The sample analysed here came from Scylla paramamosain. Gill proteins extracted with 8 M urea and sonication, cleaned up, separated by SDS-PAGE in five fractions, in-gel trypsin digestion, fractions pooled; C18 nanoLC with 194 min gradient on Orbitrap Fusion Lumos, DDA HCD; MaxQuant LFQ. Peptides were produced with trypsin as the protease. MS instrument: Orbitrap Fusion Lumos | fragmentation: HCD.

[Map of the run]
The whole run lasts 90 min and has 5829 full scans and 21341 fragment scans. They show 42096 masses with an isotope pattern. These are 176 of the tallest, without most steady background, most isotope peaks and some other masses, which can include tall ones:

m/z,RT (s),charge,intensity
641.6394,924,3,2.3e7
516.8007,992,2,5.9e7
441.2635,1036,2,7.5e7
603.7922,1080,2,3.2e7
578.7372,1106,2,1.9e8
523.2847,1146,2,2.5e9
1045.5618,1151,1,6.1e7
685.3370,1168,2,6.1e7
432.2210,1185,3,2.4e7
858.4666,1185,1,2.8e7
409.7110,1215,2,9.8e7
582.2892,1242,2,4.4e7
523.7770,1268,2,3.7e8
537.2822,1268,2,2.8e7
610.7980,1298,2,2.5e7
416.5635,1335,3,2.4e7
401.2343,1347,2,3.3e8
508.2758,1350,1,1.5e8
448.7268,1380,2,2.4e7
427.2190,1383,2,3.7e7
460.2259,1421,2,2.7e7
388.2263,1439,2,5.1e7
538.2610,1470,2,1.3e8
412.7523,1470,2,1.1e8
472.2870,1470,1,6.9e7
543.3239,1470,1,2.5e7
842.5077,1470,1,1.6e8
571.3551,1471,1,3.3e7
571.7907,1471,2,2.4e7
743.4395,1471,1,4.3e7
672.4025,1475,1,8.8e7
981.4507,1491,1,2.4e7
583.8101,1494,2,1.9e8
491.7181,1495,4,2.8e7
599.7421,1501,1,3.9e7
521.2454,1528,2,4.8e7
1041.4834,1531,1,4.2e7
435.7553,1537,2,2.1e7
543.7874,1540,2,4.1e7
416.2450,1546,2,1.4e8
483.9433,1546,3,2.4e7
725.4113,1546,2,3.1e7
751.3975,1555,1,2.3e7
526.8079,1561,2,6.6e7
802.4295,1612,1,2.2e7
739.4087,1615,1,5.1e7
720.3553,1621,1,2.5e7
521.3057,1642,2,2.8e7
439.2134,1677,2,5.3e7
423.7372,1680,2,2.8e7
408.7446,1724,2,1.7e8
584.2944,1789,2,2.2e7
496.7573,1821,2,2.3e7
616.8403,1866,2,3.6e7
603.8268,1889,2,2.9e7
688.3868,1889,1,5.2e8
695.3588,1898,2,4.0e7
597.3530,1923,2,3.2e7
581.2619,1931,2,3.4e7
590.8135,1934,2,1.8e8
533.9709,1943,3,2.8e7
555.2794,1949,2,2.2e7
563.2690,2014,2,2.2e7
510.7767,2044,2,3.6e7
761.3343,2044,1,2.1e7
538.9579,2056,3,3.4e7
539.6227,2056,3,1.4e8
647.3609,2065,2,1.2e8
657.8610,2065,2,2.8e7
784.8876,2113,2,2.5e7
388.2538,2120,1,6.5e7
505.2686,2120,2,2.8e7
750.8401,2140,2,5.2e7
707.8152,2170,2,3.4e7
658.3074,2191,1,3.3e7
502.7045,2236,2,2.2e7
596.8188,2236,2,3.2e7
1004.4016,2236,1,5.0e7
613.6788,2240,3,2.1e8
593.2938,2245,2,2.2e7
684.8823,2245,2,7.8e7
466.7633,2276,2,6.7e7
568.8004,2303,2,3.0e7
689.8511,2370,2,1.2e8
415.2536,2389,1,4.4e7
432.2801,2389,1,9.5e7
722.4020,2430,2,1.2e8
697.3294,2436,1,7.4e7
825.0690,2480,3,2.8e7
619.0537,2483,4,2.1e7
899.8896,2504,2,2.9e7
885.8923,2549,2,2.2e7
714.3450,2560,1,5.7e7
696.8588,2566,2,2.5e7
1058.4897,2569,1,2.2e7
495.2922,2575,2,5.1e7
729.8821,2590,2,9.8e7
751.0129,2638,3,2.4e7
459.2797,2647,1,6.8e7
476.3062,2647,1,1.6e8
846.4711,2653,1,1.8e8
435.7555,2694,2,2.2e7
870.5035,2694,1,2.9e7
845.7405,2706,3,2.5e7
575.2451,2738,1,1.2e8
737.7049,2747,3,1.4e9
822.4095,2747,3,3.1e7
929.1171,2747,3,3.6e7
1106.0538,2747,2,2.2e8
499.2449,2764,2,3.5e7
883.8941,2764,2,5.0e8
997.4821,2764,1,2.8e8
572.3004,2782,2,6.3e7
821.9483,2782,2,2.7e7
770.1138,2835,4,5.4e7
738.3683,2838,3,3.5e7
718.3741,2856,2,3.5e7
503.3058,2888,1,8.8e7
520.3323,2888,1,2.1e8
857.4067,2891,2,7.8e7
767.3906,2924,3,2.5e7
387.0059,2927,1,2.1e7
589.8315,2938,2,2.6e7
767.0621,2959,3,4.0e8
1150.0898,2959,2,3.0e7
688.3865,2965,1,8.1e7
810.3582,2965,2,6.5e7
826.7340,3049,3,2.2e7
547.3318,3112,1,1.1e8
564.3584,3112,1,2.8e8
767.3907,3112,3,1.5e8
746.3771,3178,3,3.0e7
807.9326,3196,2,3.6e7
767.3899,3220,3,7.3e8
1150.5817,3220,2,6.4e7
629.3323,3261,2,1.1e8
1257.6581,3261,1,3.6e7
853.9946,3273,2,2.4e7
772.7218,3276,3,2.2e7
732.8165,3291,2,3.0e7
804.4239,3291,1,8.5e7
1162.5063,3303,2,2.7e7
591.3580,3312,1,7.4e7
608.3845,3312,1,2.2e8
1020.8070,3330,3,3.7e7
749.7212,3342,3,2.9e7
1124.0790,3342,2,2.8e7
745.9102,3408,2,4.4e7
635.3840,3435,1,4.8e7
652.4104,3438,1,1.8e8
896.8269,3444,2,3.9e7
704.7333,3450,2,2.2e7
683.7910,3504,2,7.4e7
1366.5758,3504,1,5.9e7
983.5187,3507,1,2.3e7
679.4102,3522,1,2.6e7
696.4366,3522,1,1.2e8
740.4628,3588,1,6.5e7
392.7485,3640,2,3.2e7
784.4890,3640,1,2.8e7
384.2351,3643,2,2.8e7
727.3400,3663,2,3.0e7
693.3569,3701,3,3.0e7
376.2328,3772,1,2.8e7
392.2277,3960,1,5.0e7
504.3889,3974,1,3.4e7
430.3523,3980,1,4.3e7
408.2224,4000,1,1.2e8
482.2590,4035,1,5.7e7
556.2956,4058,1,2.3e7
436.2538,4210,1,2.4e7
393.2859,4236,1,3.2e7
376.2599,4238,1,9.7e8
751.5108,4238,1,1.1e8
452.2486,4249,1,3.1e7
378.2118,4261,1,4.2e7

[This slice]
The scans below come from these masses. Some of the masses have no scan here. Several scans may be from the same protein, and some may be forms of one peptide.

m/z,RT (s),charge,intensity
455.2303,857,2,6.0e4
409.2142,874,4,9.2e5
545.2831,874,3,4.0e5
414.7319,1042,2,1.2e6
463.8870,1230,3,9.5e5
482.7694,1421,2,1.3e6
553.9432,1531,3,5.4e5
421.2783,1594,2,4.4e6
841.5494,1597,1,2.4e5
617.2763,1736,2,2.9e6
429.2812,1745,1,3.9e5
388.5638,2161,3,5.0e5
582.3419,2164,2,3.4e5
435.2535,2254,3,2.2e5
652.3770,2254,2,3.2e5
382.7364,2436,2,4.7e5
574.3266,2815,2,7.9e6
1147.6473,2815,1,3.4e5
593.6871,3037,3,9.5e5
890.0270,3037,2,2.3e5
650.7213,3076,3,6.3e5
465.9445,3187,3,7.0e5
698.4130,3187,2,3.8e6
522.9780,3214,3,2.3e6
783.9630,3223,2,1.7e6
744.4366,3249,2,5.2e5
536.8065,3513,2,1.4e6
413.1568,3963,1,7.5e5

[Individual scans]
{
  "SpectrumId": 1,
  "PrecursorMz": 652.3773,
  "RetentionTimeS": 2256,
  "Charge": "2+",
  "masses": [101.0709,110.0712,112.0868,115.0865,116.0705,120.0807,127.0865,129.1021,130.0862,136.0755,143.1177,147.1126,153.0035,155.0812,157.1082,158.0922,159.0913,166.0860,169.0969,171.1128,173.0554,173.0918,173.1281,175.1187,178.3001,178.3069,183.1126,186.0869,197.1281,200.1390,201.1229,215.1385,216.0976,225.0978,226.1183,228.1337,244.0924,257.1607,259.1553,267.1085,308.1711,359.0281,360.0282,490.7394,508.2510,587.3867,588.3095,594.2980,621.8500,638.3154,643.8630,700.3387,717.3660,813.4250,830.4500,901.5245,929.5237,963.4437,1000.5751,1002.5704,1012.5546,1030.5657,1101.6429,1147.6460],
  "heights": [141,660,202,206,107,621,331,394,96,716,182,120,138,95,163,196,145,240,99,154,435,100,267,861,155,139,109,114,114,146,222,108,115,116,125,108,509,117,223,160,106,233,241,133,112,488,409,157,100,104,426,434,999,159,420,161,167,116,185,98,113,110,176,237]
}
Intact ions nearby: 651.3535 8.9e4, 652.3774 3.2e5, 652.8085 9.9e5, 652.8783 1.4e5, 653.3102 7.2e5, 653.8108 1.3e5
Best candidate: RFANLDLVTVR, 99%
Peak annotations: 175.12 -> y1, 587.39 -> y5, 1000.58 -> y9, 1147.65 -> y10, 717.37 -> b6, 830.45 -> b7, 929.52 -> b8, 1030.57 -> b9, 157.11 -> y1-H2O, 158.09 -> y1-NH3, 257.16 -> y2-NH3, 700.34 -> b6-NH3, 813.43 -> b7-NH3, 1012.55 -> b9-H2O, 901.52 -> a8, 1002.57 -> a9, 643.86 -> precursor-NH3++, 112.09 -> immonium R-NH3, 120.08 -> immonium F

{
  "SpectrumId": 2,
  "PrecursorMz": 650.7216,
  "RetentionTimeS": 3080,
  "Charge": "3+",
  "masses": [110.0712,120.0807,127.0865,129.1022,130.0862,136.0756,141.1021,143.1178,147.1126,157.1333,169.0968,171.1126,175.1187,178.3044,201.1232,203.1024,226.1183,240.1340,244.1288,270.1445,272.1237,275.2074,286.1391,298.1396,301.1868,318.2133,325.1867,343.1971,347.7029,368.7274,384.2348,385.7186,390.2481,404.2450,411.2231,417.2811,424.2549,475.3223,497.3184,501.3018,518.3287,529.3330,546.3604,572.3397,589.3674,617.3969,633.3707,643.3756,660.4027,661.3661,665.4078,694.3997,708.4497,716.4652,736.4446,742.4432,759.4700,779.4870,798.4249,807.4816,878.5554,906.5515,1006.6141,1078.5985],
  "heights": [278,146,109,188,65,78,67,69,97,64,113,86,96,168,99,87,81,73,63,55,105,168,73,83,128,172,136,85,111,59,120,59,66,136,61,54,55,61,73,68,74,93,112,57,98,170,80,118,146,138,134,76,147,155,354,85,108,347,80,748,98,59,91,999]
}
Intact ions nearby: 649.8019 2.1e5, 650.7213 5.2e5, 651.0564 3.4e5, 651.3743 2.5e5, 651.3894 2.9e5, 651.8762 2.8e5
Best candidate: LNRLPAAAVGDIVAATVK(carb)K, 90%
Peak annotations: 147.11 -> y1, 318.21 -> y2, 417.28 -> y3, 518.33 -> y4, 589.37 -> y5, 660.40 -> y6, 759.47 -> y7, 572.34 -> y11++, 643.38 -> y13++, 384.23 -> b3, 497.32 -> b4, 665.41 -> b6, 736.44 -> b7, 368.73 -> b7++, 807.48 -> b8, 404.25 -> b8++, 906.55 -> b9, 1078.60 -> b11, 129.10 -> y1-H2O, 130.09 -> y1-NH3, 301.19 -> y2-NH3, 501.30 -> y4-NH3, 742.44 -> y7-NH3, 708.45 -> a7, 779.49 -> a8, 878.56 -> a9, 141.10 -> int(PA-CO), 143.12 -> int(AV-CO), 169.10 -> int(PA), 171.11 -> int(AV), 201.12 -> int(TV), 226.12 -> int(AAT-H2O), 240.13 -> int(PAA), 244.13 -> int(AAT), 272.12 -> int(VGD), 286.14 -> int(GDI), 343.20 -> int(VAAT)

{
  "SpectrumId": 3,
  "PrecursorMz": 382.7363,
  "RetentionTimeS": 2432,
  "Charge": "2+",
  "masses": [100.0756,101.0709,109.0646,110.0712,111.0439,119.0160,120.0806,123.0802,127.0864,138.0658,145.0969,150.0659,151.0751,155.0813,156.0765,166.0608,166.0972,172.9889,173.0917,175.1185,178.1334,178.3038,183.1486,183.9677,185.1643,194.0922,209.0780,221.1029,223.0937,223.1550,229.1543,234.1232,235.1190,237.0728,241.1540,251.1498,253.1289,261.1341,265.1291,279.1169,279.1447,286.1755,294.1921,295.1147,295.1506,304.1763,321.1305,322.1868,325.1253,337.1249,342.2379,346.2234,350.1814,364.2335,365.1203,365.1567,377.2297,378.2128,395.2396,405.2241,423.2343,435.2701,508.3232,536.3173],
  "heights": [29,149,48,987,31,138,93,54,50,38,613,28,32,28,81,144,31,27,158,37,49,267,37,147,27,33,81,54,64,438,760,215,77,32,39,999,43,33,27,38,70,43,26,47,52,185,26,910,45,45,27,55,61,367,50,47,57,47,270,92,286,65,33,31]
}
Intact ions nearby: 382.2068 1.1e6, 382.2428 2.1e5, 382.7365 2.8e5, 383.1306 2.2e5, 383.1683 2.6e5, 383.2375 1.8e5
Best candidate: TALHIPL, 80%
Peak annotations: 229.15 -> y2, 342.24 -> y3, 173.09 -> b2, 286.18 -> b3, 423.23 -> b4, 536.32 -> b5, 155.08 -> b2-H2O, 405.22 -> b4-H2O, 145.10 -> a2, 395.24 -> a4, 508.32 -> a5, 322.19 -> int(ALH), 364.23 -> int(LHI), 435.27 -> int(ALHI), 110.07 -> immonium H

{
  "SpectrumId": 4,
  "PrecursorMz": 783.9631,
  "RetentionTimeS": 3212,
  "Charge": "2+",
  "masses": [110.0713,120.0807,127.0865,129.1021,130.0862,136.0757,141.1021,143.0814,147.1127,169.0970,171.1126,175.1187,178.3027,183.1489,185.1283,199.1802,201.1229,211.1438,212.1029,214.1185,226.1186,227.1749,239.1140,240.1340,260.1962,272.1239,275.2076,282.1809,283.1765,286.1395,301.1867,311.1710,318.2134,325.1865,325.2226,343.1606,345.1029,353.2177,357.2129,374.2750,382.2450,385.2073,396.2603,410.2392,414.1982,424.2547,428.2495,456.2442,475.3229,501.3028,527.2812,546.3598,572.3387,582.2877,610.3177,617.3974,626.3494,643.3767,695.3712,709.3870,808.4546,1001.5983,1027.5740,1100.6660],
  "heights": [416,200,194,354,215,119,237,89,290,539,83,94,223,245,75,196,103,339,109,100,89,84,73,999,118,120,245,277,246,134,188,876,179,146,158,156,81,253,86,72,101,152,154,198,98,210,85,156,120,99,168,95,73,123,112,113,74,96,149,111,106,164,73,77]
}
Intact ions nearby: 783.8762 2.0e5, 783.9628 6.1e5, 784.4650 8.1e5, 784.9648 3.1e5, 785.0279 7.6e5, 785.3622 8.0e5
Best candidate: none found

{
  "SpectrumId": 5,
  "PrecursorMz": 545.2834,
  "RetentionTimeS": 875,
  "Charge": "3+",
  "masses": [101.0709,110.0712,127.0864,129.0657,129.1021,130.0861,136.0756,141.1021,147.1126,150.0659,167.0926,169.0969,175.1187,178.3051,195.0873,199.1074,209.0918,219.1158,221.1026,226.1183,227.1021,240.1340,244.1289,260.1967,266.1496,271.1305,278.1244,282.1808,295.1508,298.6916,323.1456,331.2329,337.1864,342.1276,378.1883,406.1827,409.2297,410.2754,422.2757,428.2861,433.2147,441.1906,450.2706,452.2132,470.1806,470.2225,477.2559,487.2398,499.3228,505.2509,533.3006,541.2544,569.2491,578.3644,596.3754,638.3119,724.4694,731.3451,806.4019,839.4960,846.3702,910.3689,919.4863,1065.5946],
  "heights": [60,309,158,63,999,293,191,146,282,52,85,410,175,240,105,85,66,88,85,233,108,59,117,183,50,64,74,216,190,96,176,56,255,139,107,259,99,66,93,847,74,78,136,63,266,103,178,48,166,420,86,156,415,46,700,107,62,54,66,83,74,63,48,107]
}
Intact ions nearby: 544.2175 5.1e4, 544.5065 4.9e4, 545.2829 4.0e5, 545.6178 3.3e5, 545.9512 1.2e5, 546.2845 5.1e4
Best candidate: GAGHM(ox)VPEDKPAPALK, 99%
Peak annotations: 147.11 -> y1, 260.20 -> y2, 331.23 -> y3, 428.29 -> y4, 499.32 -> y5, 596.38 -> y6, 298.69 -> y6++, 724.47 -> y7, 839.50 -> y8, 1065.59 -> y10, 533.30 -> y10++, 129.07 -> b2, 323.15 -> b4, 470.18 -> b5, 569.25 -> b6, 910.37 -> b9, 129.10 -> y1-H2O, 130.09 -> y1-NH3, 410.28 -> y4-H2O, 406.18 -> b5-CH4SO, 505.25 -> b6-CH4SO, 731.35 -> b8-CH4SO, 846.37 -> b9-CH4SO, 101.07 -> a2, 295.15 -> a4, 541.25 -> a6, 240.13 -> int(APA), 266.15 -> int(PAP), 282.18 -> int(PAL), 337.19 -> int(PAPA), 342.13 -> int(PED), 441.19 -> int(GHM(ox)V), 450.27 -> int(PAPAL), 470.22 -> int(PEDK), 638.31 -> int(PEDKPA), 110.07 -> immonium H

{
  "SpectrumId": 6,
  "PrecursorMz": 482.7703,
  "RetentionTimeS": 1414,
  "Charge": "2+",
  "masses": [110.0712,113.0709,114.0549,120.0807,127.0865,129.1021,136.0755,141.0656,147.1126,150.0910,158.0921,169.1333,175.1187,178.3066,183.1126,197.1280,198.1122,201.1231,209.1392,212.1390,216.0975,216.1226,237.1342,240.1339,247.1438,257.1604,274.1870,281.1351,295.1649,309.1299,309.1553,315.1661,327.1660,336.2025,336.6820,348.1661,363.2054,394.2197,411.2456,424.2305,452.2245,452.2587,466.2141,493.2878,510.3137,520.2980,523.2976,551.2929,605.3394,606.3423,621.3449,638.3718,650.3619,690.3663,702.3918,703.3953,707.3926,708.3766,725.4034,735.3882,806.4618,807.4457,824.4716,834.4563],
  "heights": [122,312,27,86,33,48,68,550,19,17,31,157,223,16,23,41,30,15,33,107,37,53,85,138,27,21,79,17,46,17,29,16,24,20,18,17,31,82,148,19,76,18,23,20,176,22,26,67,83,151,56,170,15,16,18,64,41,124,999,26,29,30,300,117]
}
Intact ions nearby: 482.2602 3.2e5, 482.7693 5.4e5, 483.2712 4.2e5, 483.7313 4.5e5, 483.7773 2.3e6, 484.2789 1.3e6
Best candidate: (carb)-PVSQVHVR, 75%
Peak annotations: 175.12 -> y1, 274.19 -> y2, 411.25 -> y3, 510.31 -> y4, 638.37 -> y5, 725.40 -> y6, 363.21 -> y6++, 824.47 -> y7, 141.07 -> b1, 240.13 -> b2, 327.17 -> b3, 158.09 -> y1-NH3, 257.16 -> y2-NH3, 394.22 -> y3-NH3, 493.29 -> y4-NH3, 247.14 -> y4-NH3++, 621.34 -> y5-NH3, 707.39 -> y6-H2O, 708.38 -> y6-NH3, 806.46 -> y7-H2O, 807.45 -> y7-NH3, 309.16 -> b3-H2O, 113.07 -> a1, 212.14 -> a2, 209.14 -> int(VH-CO), 216.10 -> int(SQ), 237.13 -> int(VH), 315.17 -> int(VSQ), 336.20 -> int(VHV), 452.22 -> int(SQVH), 110.07 -> immonium H

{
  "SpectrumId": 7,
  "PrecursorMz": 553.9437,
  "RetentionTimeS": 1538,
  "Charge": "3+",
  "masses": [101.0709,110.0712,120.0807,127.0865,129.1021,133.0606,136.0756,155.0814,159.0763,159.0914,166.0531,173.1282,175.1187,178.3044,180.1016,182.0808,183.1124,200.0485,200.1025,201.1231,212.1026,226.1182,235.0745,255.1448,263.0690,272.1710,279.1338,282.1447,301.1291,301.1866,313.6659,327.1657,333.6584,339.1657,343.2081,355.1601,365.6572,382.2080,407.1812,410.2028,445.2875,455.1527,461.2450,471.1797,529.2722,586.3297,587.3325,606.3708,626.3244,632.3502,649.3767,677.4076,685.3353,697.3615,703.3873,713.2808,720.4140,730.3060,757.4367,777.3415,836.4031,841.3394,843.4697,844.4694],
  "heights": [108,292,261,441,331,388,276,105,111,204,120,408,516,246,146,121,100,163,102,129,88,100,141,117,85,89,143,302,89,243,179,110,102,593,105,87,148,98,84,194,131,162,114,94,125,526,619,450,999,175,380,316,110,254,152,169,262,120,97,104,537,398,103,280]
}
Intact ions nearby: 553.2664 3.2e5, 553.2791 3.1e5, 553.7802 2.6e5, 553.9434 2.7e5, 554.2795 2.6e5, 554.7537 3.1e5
Best candidate: M(ox)WHQGGQVAGFVK(carb)R, 50%; or MW(ox)HQGGQVAGFVK(carb)R, 35%
Peak annotations (top candidate): 175.12 -> y1, 445.29 -> y3, 649.38 -> y5, 720.41 -> y6, 471.18 -> b3, 713.28 -> b6, 841.34 -> b7, 632.35 -> y5-NH3, 703.39 -> y6-NH3, 407.18 -> b3-CH4SO, 777.34 -> b7-CH4SO, 101.07 -> immonium Q, 110.07 -> immonium H, 120.08 -> immonium F, 159.09 -> immonium W

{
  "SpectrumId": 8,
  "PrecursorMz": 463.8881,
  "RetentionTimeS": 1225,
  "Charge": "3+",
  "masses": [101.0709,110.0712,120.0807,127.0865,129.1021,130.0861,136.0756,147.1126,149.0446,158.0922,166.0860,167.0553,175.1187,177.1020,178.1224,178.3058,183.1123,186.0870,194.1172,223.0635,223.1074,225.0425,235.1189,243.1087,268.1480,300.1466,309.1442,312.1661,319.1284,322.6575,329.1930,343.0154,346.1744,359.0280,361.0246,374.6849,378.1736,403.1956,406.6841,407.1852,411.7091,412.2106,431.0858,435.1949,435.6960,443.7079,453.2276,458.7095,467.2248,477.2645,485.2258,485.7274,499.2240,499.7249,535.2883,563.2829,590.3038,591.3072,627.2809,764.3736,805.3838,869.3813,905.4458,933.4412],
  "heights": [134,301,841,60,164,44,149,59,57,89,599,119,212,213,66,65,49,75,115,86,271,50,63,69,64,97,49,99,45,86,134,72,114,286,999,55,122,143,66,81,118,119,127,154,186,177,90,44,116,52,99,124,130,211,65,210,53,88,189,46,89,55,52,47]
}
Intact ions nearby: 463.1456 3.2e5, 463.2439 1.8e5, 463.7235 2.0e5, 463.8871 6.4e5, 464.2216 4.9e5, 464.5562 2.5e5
Best candidate: RM(ox)WHQGGQVAGF, 80%; or RMW(ox)HQGGQVAGF, 20%
Peak annotations (top candidate): 166.09 -> y1, 223.11 -> y2, 627.28 -> b4, 378.17 -> b5++, 406.68 -> b6++, 869.38 -> b7, 435.19 -> b7++, 499.22 -> b8++, 563.28 -> b4-CH4SO, 805.38 -> b7-CH4SO, 933.44 -> b8-CH4SO, 243.11 -> int(QGG), 101.07 -> immonium Q, 110.07 -> immonium H, 120.08 -> immonium F

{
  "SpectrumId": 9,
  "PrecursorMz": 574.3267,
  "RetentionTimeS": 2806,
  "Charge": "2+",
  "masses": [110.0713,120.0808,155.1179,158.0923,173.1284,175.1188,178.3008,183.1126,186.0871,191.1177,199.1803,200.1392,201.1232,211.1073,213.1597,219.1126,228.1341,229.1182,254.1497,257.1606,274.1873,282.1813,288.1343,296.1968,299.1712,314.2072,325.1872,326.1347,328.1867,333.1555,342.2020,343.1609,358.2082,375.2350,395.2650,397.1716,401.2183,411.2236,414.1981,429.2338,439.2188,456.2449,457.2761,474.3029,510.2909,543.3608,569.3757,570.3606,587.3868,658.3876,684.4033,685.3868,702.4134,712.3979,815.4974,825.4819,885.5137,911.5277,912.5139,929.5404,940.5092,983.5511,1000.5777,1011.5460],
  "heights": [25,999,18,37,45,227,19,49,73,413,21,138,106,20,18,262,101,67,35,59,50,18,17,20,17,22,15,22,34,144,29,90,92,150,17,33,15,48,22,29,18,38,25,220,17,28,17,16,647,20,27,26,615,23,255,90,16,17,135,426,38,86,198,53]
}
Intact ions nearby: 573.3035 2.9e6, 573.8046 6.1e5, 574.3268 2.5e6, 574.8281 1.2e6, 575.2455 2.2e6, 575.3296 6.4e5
Against scan 1, this peptide measures about 156.10 Da lighter. The peaks in common include scan 1's y1, y5 and y9.
Best candidate: FANLDLVTVR, 99%
Peak annotations: 175.12 -> y1, 274.19 -> y2, 375.24 -> y3, 474.30 -> y4, 587.39 -> y5, 702.41 -> y6, 815.50 -> y7, 929.54 -> y8, 1000.58 -> y9, 219.11 -> b2, 333.16 -> b3, 158.09 -> y1-NH3, 257.16 -> y2-NH3, 358.21 -> y3-NH3, 457.28 -> y4-NH3, 569.38 -> y5-H2O, 570.36 -> y5-NH3, 684.40 -> y6-H2O, 685.39 -> y6-NH3, 911.53 -> y8-H2O, 912.51 -> y8-NH3, 983.55 -> y9-NH3, 191.12 -> a2, 173.13 -> int(VT-CO), 183.11 -> int(VT-H2O), 186.09 -> int(AN), 200.14 -> int(NL-CO), 201.12 -> int(VT), 213.16 -> int(LV), 228.13 -> int(NL), 229.12 -> int(LD), 296.20 -> int(LVT-H2O), 299.17 -> int(ANL), 314.21 -> int(LVT), 328.19 -> int(DLV), 342.20 -> int(LDL), 343.16 -> int(NLD), 414.20 -> int(ANLD), 429.23 -> int(DLVT), 456.24 -> int(NLDL), 120.08 -> immonium F

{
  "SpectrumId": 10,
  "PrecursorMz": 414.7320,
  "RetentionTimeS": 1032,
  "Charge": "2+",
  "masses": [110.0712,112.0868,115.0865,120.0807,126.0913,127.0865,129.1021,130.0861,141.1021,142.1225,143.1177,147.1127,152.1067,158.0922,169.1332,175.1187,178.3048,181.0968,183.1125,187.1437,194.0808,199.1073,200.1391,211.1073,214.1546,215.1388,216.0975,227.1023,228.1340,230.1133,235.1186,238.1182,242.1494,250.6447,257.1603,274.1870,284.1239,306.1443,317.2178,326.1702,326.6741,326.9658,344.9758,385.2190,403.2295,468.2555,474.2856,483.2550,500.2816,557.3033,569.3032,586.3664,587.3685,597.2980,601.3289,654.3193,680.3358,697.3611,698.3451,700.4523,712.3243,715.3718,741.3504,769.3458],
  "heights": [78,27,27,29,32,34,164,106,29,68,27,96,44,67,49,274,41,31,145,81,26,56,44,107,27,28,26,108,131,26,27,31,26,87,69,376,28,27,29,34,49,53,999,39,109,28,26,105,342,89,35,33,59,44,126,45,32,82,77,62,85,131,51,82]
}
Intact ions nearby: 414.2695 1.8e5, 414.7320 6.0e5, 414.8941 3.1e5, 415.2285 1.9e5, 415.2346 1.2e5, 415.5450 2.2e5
Best candidate: LNTPEVR, 99%
Peak annotations: 175.12 -> y1, 274.19 -> y2, 403.23 -> y3, 500.28 -> y4, 250.64 -> y4++, 601.33 -> y5, 715.37 -> y6, 228.13 -> b2, 158.09 -> y1-NH3, 257.16 -> y2-NH3, 385.22 -> y3-H2O, 483.26 -> y4-NH3, 697.36 -> y6-H2O, 698.35 -> y6-NH3, 211.11 -> b2-NH3, 200.14 -> a2, 326.17 -> int(PEV), 112.09 -> immonium R-NH3

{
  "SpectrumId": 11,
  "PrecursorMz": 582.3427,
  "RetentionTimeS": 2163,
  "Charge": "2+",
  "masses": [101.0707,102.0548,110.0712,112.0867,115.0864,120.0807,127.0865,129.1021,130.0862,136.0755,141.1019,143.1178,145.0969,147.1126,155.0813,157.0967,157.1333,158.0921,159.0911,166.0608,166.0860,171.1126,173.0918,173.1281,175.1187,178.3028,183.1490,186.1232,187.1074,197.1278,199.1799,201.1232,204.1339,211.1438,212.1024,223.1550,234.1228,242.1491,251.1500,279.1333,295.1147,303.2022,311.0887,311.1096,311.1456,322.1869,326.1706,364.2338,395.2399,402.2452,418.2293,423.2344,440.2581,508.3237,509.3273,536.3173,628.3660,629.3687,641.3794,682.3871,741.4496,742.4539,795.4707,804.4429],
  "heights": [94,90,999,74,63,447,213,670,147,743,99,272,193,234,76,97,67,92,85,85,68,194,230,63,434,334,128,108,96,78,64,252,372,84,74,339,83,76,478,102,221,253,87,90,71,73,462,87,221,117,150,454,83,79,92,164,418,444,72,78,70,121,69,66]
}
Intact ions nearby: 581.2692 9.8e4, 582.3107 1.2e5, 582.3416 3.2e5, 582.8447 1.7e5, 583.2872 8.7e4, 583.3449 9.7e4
Best candidate: TALHIPLDVGK, 99%
Peak annotations: 147.11 -> y1, 204.13 -> y2, 303.20 -> y3, 418.23 -> y4, 628.37 -> y6, 741.45 -> y7, 173.09 -> b2, 423.23 -> b4, 536.32 -> b5, 129.10 -> y1-H2O, 130.09 -> y1-NH3, 186.12 -> y2-H2O, 187.11 -> y2-NH3, 155.08 -> b2-H2O, 145.10 -> a2, 395.24 -> a4, 508.32 -> a5, 322.19 -> int(ALH), 326.17 -> int(PLD), 364.23 -> int(LHI), 110.07 -> immonium H

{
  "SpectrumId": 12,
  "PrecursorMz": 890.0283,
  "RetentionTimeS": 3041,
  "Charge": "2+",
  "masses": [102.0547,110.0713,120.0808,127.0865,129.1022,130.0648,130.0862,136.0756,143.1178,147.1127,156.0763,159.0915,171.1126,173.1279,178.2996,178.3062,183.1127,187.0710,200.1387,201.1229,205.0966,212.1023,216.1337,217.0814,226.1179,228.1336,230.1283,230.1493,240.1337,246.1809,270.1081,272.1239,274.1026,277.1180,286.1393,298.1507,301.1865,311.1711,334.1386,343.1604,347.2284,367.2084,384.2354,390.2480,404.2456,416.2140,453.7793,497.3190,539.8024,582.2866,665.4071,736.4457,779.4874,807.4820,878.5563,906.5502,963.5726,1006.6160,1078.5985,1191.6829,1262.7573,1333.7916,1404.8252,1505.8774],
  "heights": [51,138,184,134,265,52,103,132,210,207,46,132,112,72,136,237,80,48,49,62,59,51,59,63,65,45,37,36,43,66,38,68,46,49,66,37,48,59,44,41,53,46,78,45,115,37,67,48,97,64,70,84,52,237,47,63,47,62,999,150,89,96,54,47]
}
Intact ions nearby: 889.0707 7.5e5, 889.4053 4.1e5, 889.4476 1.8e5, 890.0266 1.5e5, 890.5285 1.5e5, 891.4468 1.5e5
Relative to scan 2, the neutral mass is about 171.10 Da lighter. Shared peaks include scan 2's b3, b4, b6, b7, b8, b9, b11 and y1. Shifted by that mass: that scan's y3 to 246.18 (y2 here), y4 to 347.23 (y3 here).
Best candidate: LNRLPAAAVGDIVAATVK, 99%
Peak annotations: 147.11 -> y1, 246.18 -> y2, 347.23 -> y3, 228.13 -> b2, 384.24 -> b3, 497.32 -> b4, 665.41 -> b6, 736.45 -> b7, 807.48 -> b8, 906.55 -> b9, 453.78 -> b9++, 963.57 -> b10, 1078.60 -> b11, 539.80 -> b11++, 1191.68 -> b12, 129.10 -> y1-H2O, 130.09 -> y1-NH3, 367.21 -> b3-NH3, 200.14 -> a2, 779.49 -> a8, 878.56 -> a9, 143.12 -> int(AV-CO), 171.11 -> int(AV), 173.13 -> int(TV-CO), 183.11 -> int(TV-H2O), 201.12 -> int(TV), 240.13 -> int(PAA), 272.12 -> int(VGD), 286.14 -> int(GDI), 311.17 -> int(PAAA), 343.16 -> int(AVGD)

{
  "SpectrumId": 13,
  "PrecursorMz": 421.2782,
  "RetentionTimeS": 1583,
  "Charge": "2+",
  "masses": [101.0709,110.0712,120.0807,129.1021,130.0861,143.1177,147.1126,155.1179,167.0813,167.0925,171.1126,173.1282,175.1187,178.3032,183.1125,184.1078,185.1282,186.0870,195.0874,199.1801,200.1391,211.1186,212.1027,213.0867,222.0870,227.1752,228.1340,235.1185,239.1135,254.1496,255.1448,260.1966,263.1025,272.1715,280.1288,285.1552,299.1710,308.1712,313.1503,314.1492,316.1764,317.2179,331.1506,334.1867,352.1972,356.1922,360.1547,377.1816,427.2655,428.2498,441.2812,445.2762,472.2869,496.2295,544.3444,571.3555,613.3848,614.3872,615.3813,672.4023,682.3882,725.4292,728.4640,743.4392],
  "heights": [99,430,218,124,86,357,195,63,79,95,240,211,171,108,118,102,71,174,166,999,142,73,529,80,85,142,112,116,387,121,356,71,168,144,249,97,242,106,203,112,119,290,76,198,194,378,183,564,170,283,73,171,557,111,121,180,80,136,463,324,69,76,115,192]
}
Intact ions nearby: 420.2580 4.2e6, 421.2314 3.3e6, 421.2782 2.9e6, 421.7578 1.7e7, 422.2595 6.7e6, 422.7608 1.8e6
Best candidate: IIAVQGIK, 99%
Peak annotations: 147.11 -> y1, 260.20 -> y2, 317.22 -> y3, 445.28 -> y4, 544.34 -> y5, 615.38 -> y6, 728.46 -> y7, 227.18 -> b2, 129.10 -> y1-H2O, 130.09 -> y1-NH3, 427.27 -> y4-H2O, 428.25 -> y4-NH3, 199.18 -> a2, 285.16 -> int(VQG), 299.17 -> int(AVQ), 356.19 -> int(AVQG), 101.07 -> immonium Q

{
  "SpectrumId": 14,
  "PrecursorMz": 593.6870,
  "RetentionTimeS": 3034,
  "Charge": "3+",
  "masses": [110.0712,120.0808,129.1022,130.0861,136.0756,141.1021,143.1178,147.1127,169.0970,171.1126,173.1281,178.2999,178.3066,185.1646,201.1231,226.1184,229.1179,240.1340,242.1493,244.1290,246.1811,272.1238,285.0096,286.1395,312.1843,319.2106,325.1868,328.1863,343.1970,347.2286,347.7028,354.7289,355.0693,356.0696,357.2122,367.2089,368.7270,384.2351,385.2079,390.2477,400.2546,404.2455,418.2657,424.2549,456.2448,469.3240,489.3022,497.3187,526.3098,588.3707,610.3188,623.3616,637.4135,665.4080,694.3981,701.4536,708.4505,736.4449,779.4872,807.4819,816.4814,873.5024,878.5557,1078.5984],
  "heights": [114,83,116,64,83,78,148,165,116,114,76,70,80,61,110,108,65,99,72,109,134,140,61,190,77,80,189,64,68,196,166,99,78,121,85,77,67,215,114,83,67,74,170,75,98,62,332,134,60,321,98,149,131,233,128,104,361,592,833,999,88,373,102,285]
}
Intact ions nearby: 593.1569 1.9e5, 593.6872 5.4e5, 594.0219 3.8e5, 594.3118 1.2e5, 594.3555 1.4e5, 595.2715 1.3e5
The same neutral mass as scan 12, at another charge and at about the same time. Shared peaks include scan 12's b4, b6, b7, b8, b11, y1, y2 and y3.
Best candidate: LNRLPAAAVGDIVAATVK, 99%
Peak annotations: 147.11 -> y1, 246.18 -> y2, 347.23 -> y3, 418.27 -> y4, 489.30 -> y5, 588.37 -> y6, 701.45 -> y7, 816.48 -> y8, 873.50 -> y9, 384.24 -> b3, 497.32 -> b4, 665.41 -> b6, 736.44 -> b7, 368.73 -> b7++, 807.48 -> b8, 404.25 -> b8++, 1078.60 -> b11, 129.10 -> y1-H2O, 130.09 -> y1-NH3, 400.25 -> y4-H2O, 201.12 -> y4-NH3++, 367.21 -> b3-NH3, 469.32 -> a4, 637.41 -> a6, 708.45 -> a7, 779.49 -> a8, 141.10 -> int(PA-CO), 143.12 -> int(AV-CO), 169.10 -> int(PA), 171.11 -> int(AV), 226.12 -> int(AAT-H2O), 229.12 -> int(DI), 240.13 -> int(PAA), 242.15 -> int(AAV), 244.13 -> int(AAT), 272.12 -> int(VGD), 286.14 -> int(GDI), 328.19 -> int(DIV), 343.20 -> int(VAAT), 385.21 -> int(VGDI)

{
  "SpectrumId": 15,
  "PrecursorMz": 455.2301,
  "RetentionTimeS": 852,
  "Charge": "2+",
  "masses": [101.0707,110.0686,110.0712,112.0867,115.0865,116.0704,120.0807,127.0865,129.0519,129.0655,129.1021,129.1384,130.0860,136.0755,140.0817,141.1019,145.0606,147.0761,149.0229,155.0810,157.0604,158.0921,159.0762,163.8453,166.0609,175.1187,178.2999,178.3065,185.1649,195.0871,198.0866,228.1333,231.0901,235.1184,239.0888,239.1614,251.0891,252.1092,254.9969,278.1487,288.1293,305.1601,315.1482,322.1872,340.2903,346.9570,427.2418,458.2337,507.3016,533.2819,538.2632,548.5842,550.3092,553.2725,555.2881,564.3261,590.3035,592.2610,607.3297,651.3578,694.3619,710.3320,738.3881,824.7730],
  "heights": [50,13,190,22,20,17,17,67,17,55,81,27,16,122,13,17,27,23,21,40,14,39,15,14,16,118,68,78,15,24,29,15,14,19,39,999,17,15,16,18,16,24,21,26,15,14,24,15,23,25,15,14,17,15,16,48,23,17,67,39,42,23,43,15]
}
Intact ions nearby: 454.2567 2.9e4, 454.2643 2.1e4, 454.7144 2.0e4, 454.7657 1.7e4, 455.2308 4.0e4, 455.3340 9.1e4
Best candidate: GASSGGK(carb)FR, 90%
Peak annotations: 175.12 -> y1, 322.19 -> y2, 550.31 -> y4, 607.33 -> y5, 694.36 -> y6, 129.07 -> b2, 158.09 -> y1-NH3, 305.16 -> y2-NH3, 533.28 -> y4-NH3, 590.30 -> y5-NH3, 198.09 -> b3-H2O, 101.07 -> a2, 112.09 -> immonium R-NH3, 120.08 -> immonium F

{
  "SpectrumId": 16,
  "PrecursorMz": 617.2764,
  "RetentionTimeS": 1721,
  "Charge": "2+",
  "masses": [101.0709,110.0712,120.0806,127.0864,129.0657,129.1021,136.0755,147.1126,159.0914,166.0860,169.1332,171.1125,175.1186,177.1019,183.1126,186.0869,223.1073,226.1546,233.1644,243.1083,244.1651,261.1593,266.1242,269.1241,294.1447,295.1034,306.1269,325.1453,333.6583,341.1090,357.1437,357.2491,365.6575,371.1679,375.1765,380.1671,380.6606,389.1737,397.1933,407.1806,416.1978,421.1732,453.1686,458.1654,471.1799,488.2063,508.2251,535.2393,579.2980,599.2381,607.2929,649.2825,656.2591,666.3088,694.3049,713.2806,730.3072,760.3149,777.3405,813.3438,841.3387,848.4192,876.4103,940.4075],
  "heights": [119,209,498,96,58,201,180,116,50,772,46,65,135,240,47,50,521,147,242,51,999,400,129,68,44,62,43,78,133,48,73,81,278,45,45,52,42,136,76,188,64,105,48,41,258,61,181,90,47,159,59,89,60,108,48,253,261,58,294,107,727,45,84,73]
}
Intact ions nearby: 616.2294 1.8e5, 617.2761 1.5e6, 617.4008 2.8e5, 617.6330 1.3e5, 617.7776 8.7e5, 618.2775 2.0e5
Best candidate: M(ox)WHQGGQVAGF, 80%; or MW(ox)HQGGQVAGF, 15%
Peak annotations (top candidate): 166.09 -> y1, 223.11 -> y2, 294.14 -> y3, 471.18 -> b3, 599.24 -> b4, 656.26 -> b5, 713.28 -> b6, 357.14 -> b6++, 841.34 -> b7, 421.17 -> b7++, 940.41 -> b8, 535.24 -> y10-NH3++, 407.18 -> b3-CH4SO, 453.17 -> b3-H2O, 649.28 -> b6-CH4SO, 777.34 -> b7-CH4SO, 876.41 -> b8-CH4SO, 306.13 -> a2, 813.34 -> a7, 243.11 -> int(QGG), 371.17 -> int(QGGQ), 380.17 -> int(HQGG), 101.07 -> immonium Q, 110.07 -> immonium H, 120.08 -> immonium F, 159.09 -> immonium W

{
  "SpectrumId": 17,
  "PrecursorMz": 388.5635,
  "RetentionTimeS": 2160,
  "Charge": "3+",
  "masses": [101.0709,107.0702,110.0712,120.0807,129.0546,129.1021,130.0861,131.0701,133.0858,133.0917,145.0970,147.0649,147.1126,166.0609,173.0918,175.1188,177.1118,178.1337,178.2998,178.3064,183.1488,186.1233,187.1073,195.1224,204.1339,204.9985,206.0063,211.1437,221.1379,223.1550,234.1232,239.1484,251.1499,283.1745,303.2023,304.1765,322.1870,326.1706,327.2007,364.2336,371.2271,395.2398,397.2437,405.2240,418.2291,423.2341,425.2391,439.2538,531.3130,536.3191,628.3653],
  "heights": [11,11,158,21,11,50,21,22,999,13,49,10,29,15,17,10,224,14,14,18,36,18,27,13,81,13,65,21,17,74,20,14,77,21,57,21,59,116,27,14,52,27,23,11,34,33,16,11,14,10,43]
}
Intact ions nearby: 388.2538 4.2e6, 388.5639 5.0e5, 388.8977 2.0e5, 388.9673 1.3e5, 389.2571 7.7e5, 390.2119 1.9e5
Same neutral mass as scan 11, at another charge and at about the same time. Recurring here: that scan's b2, b4, b5, y1, y2, y3, y4 and y6.
Best candidate: TALHIPLDVGK, 99%
Peak annotations: 147.11 -> y1, 204.13 -> y2, 303.20 -> y3, 418.23 -> y4, 531.31 -> y5, 628.37 -> y6, 371.23 -> y7++, 173.09 -> b2, 423.23 -> b4, 536.32 -> b5, 129.10 -> y1-H2O, 130.09 -> y1-NH3, 186.12 -> y2-H2O, 187.11 -> y2-NH3, 405.22 -> b4-H2O, 145.10 -> a2, 395.24 -> a4, 322.19 -> int(ALH), 326.17 -> int(PLD), 364.23 -> int(LHI), 425.24 -> int(PLDV), 439.25 -> int(IPLD), 110.07 -> immonium H

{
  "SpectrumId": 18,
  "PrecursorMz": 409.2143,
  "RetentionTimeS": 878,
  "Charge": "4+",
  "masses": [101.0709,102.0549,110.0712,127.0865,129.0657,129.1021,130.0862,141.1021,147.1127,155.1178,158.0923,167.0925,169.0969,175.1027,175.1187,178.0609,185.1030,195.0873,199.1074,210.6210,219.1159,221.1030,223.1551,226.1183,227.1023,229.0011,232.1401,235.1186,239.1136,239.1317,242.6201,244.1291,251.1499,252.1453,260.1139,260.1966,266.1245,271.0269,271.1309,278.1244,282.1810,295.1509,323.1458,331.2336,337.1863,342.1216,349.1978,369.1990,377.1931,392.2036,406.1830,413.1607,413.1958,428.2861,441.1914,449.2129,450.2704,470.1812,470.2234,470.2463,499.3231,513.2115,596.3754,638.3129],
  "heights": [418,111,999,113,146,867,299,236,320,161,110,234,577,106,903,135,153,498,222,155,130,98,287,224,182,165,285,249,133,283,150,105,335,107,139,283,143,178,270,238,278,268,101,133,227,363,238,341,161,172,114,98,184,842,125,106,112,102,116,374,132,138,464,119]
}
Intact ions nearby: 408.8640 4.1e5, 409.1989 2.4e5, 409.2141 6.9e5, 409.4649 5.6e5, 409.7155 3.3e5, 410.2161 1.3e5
Same neutral mass as scan 5, at another charge and at about the same time. The peaks in common include scan 5's b4, b5, y1, y2, y3, y4, y5 and y6.
Best candidate: GAGHM(ox)VPEDKPAPALK, 99%
Peak annotations: 147.11 -> y1, 260.20 -> y2, 331.23 -> y3, 428.29 -> y4, 499.32 -> y5, 596.38 -> y6, 129.07 -> b2, 323.15 -> b4, 470.18 -> b5, 129.10 -> y1-H2O, 130.09 -> y1-NH3, 406.18 -> b5-CH4SO, 101.07 -> a2, 158.09 -> a3, 295.15 -> a4, 266.12 -> int(AGH), 282.18 -> int(PAL), 337.19 -> int(PAPA), 342.12 -> int(GHM(ox)), 413.16 -> int(AGHM(ox)), 441.19 -> int(GHM(ox)V), 450.27 -> int(PAPAL), 470.22 -> int(PEDK), 638.31 -> int(PEDKPA), 102.05 -> immonium E, 110.07 -> immonium H

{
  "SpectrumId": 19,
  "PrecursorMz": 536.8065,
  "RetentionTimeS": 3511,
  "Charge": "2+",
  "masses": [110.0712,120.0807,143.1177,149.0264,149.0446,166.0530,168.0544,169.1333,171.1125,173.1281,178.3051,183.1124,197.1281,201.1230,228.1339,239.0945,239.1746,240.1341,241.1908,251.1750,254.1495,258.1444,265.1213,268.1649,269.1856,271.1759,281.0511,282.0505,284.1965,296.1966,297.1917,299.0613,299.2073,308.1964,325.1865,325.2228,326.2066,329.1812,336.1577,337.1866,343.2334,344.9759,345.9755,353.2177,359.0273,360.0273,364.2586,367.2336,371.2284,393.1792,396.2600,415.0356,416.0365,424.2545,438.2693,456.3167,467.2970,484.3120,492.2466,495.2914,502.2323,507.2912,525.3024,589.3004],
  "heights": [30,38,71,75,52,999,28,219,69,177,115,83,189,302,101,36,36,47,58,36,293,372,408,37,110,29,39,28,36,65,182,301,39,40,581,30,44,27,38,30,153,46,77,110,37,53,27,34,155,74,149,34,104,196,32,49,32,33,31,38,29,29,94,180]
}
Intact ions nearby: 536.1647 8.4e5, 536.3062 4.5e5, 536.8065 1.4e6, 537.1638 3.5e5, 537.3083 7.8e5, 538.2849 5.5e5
Best candidate: ISLGLPVGAVM(ox), 99%
Peak annotations: 166.05 -> y1, 265.12 -> y2, 336.16 -> y3, 393.18 -> y4, 492.25 -> y5, 589.30 -> y6, 201.12 -> b2, 371.23 -> b4, 484.31 -> b5, 329.18 -> y4-CH4SO, 525.30 -> y6-CH4SO, 183.11 -> b2-H2O, 296.20 -> b3-H2O, 353.22 -> b4-H2O, 173.13 -> a2, 343.23 -> a4, 456.32 -> a5, 228.13 -> int(VGA), 240.13 -> int(SLG-H2O), 254.15 -> int(PVG), 258.14 -> int(SLG), 268.16 -> int(GLP), 284.20 -> int(LGL), 325.19 -> int(PVGA), 367.23 -> int(GLPV), 424.25 -> int(PVGAV)

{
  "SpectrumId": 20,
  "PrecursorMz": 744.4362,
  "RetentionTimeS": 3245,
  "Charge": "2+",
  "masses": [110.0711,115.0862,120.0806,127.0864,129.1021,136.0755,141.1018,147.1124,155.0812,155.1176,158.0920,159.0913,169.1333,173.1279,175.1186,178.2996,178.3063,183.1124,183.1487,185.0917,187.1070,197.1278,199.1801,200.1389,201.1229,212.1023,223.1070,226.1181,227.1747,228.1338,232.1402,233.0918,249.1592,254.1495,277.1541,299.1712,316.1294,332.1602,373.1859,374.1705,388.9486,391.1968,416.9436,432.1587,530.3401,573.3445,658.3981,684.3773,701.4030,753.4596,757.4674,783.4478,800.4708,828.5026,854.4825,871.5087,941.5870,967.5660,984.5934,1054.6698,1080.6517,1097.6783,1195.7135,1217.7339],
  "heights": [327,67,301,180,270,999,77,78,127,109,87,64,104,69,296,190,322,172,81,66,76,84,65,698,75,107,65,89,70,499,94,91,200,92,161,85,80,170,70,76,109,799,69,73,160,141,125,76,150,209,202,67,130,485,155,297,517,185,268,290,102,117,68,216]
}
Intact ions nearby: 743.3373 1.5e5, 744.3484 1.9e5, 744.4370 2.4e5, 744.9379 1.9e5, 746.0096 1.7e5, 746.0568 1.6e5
Best candidate: NLYIIAVQGIK(carb)GR, 85%
Peak annotations: 175.12 -> y1, 232.14 -> y2, 573.34 -> y5, 701.40 -> y6, 800.47 -> y7, 871.51 -> y8, 984.59 -> y9, 1097.68 -> y10, 228.13 -> b2, 391.20 -> b3, 158.09 -> y1-NH3, 684.38 -> y6-NH3, 783.45 -> y7-NH3, 854.48 -> y8-NH3, 967.57 -> y9-NH3, 1080.65 -> y10-NH3, 373.19 -> b3-H2O, 374.17 -> b3-NH3, 200.14 -> a2, 199.18 -> int(II-CO), 227.17 -> int(II), 249.16 -> int(LY-CO), 277.15 -> int(LY), 299.17 -> int(AVQ), 136.08 -> immonium Y

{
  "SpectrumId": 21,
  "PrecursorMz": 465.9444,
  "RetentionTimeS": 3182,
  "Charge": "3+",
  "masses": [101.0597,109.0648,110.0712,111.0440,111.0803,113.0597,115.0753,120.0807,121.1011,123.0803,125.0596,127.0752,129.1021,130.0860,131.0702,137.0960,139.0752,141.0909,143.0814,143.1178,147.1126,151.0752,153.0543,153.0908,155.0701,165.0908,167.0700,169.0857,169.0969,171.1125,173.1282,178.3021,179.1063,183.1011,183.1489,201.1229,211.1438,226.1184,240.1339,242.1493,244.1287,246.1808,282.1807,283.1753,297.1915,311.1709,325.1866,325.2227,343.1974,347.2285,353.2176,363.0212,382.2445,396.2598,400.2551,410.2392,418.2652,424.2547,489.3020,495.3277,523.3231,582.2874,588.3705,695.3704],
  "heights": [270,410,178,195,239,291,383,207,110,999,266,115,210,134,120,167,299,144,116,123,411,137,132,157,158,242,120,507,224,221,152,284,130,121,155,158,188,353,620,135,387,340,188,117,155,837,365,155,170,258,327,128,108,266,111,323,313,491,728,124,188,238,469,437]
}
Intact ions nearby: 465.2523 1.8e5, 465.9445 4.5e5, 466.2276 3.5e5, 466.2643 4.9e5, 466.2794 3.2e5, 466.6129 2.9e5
Relative to scan 14, the neutral mass is about 383.23 Da lighter. The peaks in common include scan 14's y1, y2, y3, y4, y5 and y6. Shifted by that mass: that scan's b6 to 282.18 (b3 here), b7 to 353.22 (b4 here), b8 to 424.25 (b5 here), b11 to 695.37 (b8 here).
Best candidate: LPAAAVGDIVAATVK, 99%
Peak annotations: 147.11 -> y1, 246.18 -> y2, 347.23 -> y3, 418.27 -> y4, 489.30 -> y5, 588.37 -> y6, 211.14 -> b2, 282.18 -> b3, 353.22 -> b4, 424.25 -> b5, 523.32 -> b6, 695.37 -> b8, 129.10 -> y1-H2O, 130.09 -> y1-NH3, 400.26 -> y4-H2O, 201.12 -> y4-NH3++, 183.15 -> a2, 325.22 -> a4, 396.26 -> a5, 495.33 -> a6, 226.12 -> int(AAT-H2O), 240.13 -> int(PAA), 242.15 -> int(AAV), 244.13 -> int(AAT), 311.17 -> int(PAAA), 343.20 -> int(VAAT), 410.24 -> int(PAAAV)

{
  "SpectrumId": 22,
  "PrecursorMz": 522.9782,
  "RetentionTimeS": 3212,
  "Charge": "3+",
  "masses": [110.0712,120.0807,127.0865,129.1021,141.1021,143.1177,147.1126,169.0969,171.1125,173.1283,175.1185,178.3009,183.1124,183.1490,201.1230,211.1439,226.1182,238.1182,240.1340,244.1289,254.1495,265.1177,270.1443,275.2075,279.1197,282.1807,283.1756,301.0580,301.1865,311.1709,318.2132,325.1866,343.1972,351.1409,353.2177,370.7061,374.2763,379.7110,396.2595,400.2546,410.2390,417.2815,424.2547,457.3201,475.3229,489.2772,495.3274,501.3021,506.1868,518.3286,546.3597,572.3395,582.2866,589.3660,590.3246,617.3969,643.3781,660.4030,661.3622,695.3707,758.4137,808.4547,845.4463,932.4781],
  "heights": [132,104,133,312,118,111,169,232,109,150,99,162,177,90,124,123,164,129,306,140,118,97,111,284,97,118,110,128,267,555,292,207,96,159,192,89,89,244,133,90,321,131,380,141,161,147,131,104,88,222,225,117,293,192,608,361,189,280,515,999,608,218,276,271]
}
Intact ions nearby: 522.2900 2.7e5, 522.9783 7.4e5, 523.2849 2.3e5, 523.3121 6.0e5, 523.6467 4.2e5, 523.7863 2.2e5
Compared with scan 2, this peptide measures about 383.23 Da lighter. Shared peaks include scan 2's y1, y2, y3, y4, y5, y6, y11++ and y13++. Shifted by that mass: that scan's b6 to 282.18 (b3 here), b7 to 353.22 (b4 here), b8 to 424.25 (b5 here), b11 to 695.37 (b8 here).
Best candidate: LPAAAVGDIVAATVK(carb)K, 90%
Peak annotations: 147.11 -> y1, 318.21 -> y2, 417.28 -> y3, 518.33 -> y4, 589.37 -> y5, 660.40 -> y6, 572.34 -> y11++, 643.38 -> y13++, 211.14 -> b2, 282.18 -> b3, 353.22 -> b4, 424.25 -> b5, 695.37 -> b8, 808.45 -> b9, 129.10 -> y1-H2O, 301.19 -> y2-NH3, 400.25 -> y3-NH3, 501.30 -> y4-NH3, 183.15 -> a2, 396.26 -> a5, 226.12 -> int(AAT-H2O), 240.13 -> int(PAA), 244.13 -> int(AAT), 311.17 -> int(PAAA), 343.20 -> int(VAAT), 410.24 -> int(PAAAV)

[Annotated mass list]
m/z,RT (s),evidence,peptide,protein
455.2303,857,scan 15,GASSGGK(carb)FR,Large ribosomal subunit protein uL14 (A0AAW0T914)
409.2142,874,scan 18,GAGHM(ox)VPEDKPAPALK,Carboxypeptidase (A0AAW0T013)
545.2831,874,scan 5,GAGHM(ox)VPEDKPAPALK,Carboxypeptidase (A0AAW0T013)
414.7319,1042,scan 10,LNTPEVR,Carboxypeptidase (A0AAW0T013)
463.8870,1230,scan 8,RM(ox)WHQGGQVAGF (site uncertain),Carboxypeptidase (A0AAW0T013)
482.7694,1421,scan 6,(carb)-PVSQVHVR (uncertain),"CXXC motif containing zinc binding protein (A0AAW0TYH5), if the peptide is right"
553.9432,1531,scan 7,M(ox)WHQGGQVAGFVK(carb)R (site uncertain),Carboxypeptidase (A0AAW0T013)
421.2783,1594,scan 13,IIAVQGIK,Large ribosomal subunit protein uL14 (A0AAW0T914)
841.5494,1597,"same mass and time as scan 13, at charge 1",IIAVQGIK,Large ribosomal subunit protein uL14 (A0AAW0T914)
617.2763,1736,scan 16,M(ox)WHQGGQVAGF (site uncertain),Carboxypeptidase (A0AAW0T013)
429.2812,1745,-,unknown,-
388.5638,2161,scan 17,TALHIPLDVGK,Carboxypeptidase (A0AAW0T013)
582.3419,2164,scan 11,TALHIPLDVGK,Carboxypeptidase (A0AAW0T013)
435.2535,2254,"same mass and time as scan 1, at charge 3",RFANLDLVTVR,Carboxypeptidase (A0AAW0T013)
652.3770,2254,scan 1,RFANLDLVTVR,Carboxypeptidase (A0AAW0T013)
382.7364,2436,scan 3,TALHIPL (uncertain),"Carboxypeptidase (A0AAW0T013), if the peptide is right"
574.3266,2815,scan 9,FANLDLVTVR,Carboxypeptidase (A0AAW0T013)
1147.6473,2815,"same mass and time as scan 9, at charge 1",FANLDLVTVR,Carboxypeptidase (A0AAW0T013)
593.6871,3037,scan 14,LNRLPAAAVGDIVAATVK,Large ribosomal subunit protein uL14 (A0AAW0T914)
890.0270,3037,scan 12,LNRLPAAAVGDIVAATVK,Large ribosomal subunit protein uL14 (A0AAW0T914)
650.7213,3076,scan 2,LNRLPAAAVGDIVAATVK(carb)K,Large ribosomal subunit protein uL14 (A0AAW0T914)
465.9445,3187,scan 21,LPAAAVGDIVAATVK,Large ribosomal subunit protein uL14 (A0AAW0T914)
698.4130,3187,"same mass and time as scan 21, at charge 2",LPAAAVGDIVAATVK,Large ribosomal subunit protein uL14 (A0AAW0T914)
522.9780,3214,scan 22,LPAAAVGDIVAATVK(carb)K,Large ribosomal subunit protein uL14 (A0AAW0T914)
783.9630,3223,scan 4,unknown,-
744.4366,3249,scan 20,NLYIIAVQGIK(carb)GR,Large ribosomal subunit protein uL14 (A0AAW0T914)
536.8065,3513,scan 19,ISLGLPVGAVM(ox),Large ribosomal subunit protein uL14 (A0AAW0T914)
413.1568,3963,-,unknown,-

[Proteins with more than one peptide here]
- Scans 1, 5, 7, 8, 9, 10, 11, 16, 17 and 18: 8 peptides of Carboxypeptidase (O3P69_016887, A0AAW0T013). These scans cover residues 324-341 and 405-445 of its 456 residues. Scan 3 may belong here too.
- Scans 2, 12, 13, 14, 15, 19, 20, 21 and 22: 8 peptides of Large ribosomal subunit protein uL14 (O3P69_015865, A0AAW0T914). These scans cover residues 7-26 and 36-67 of its 140 residues.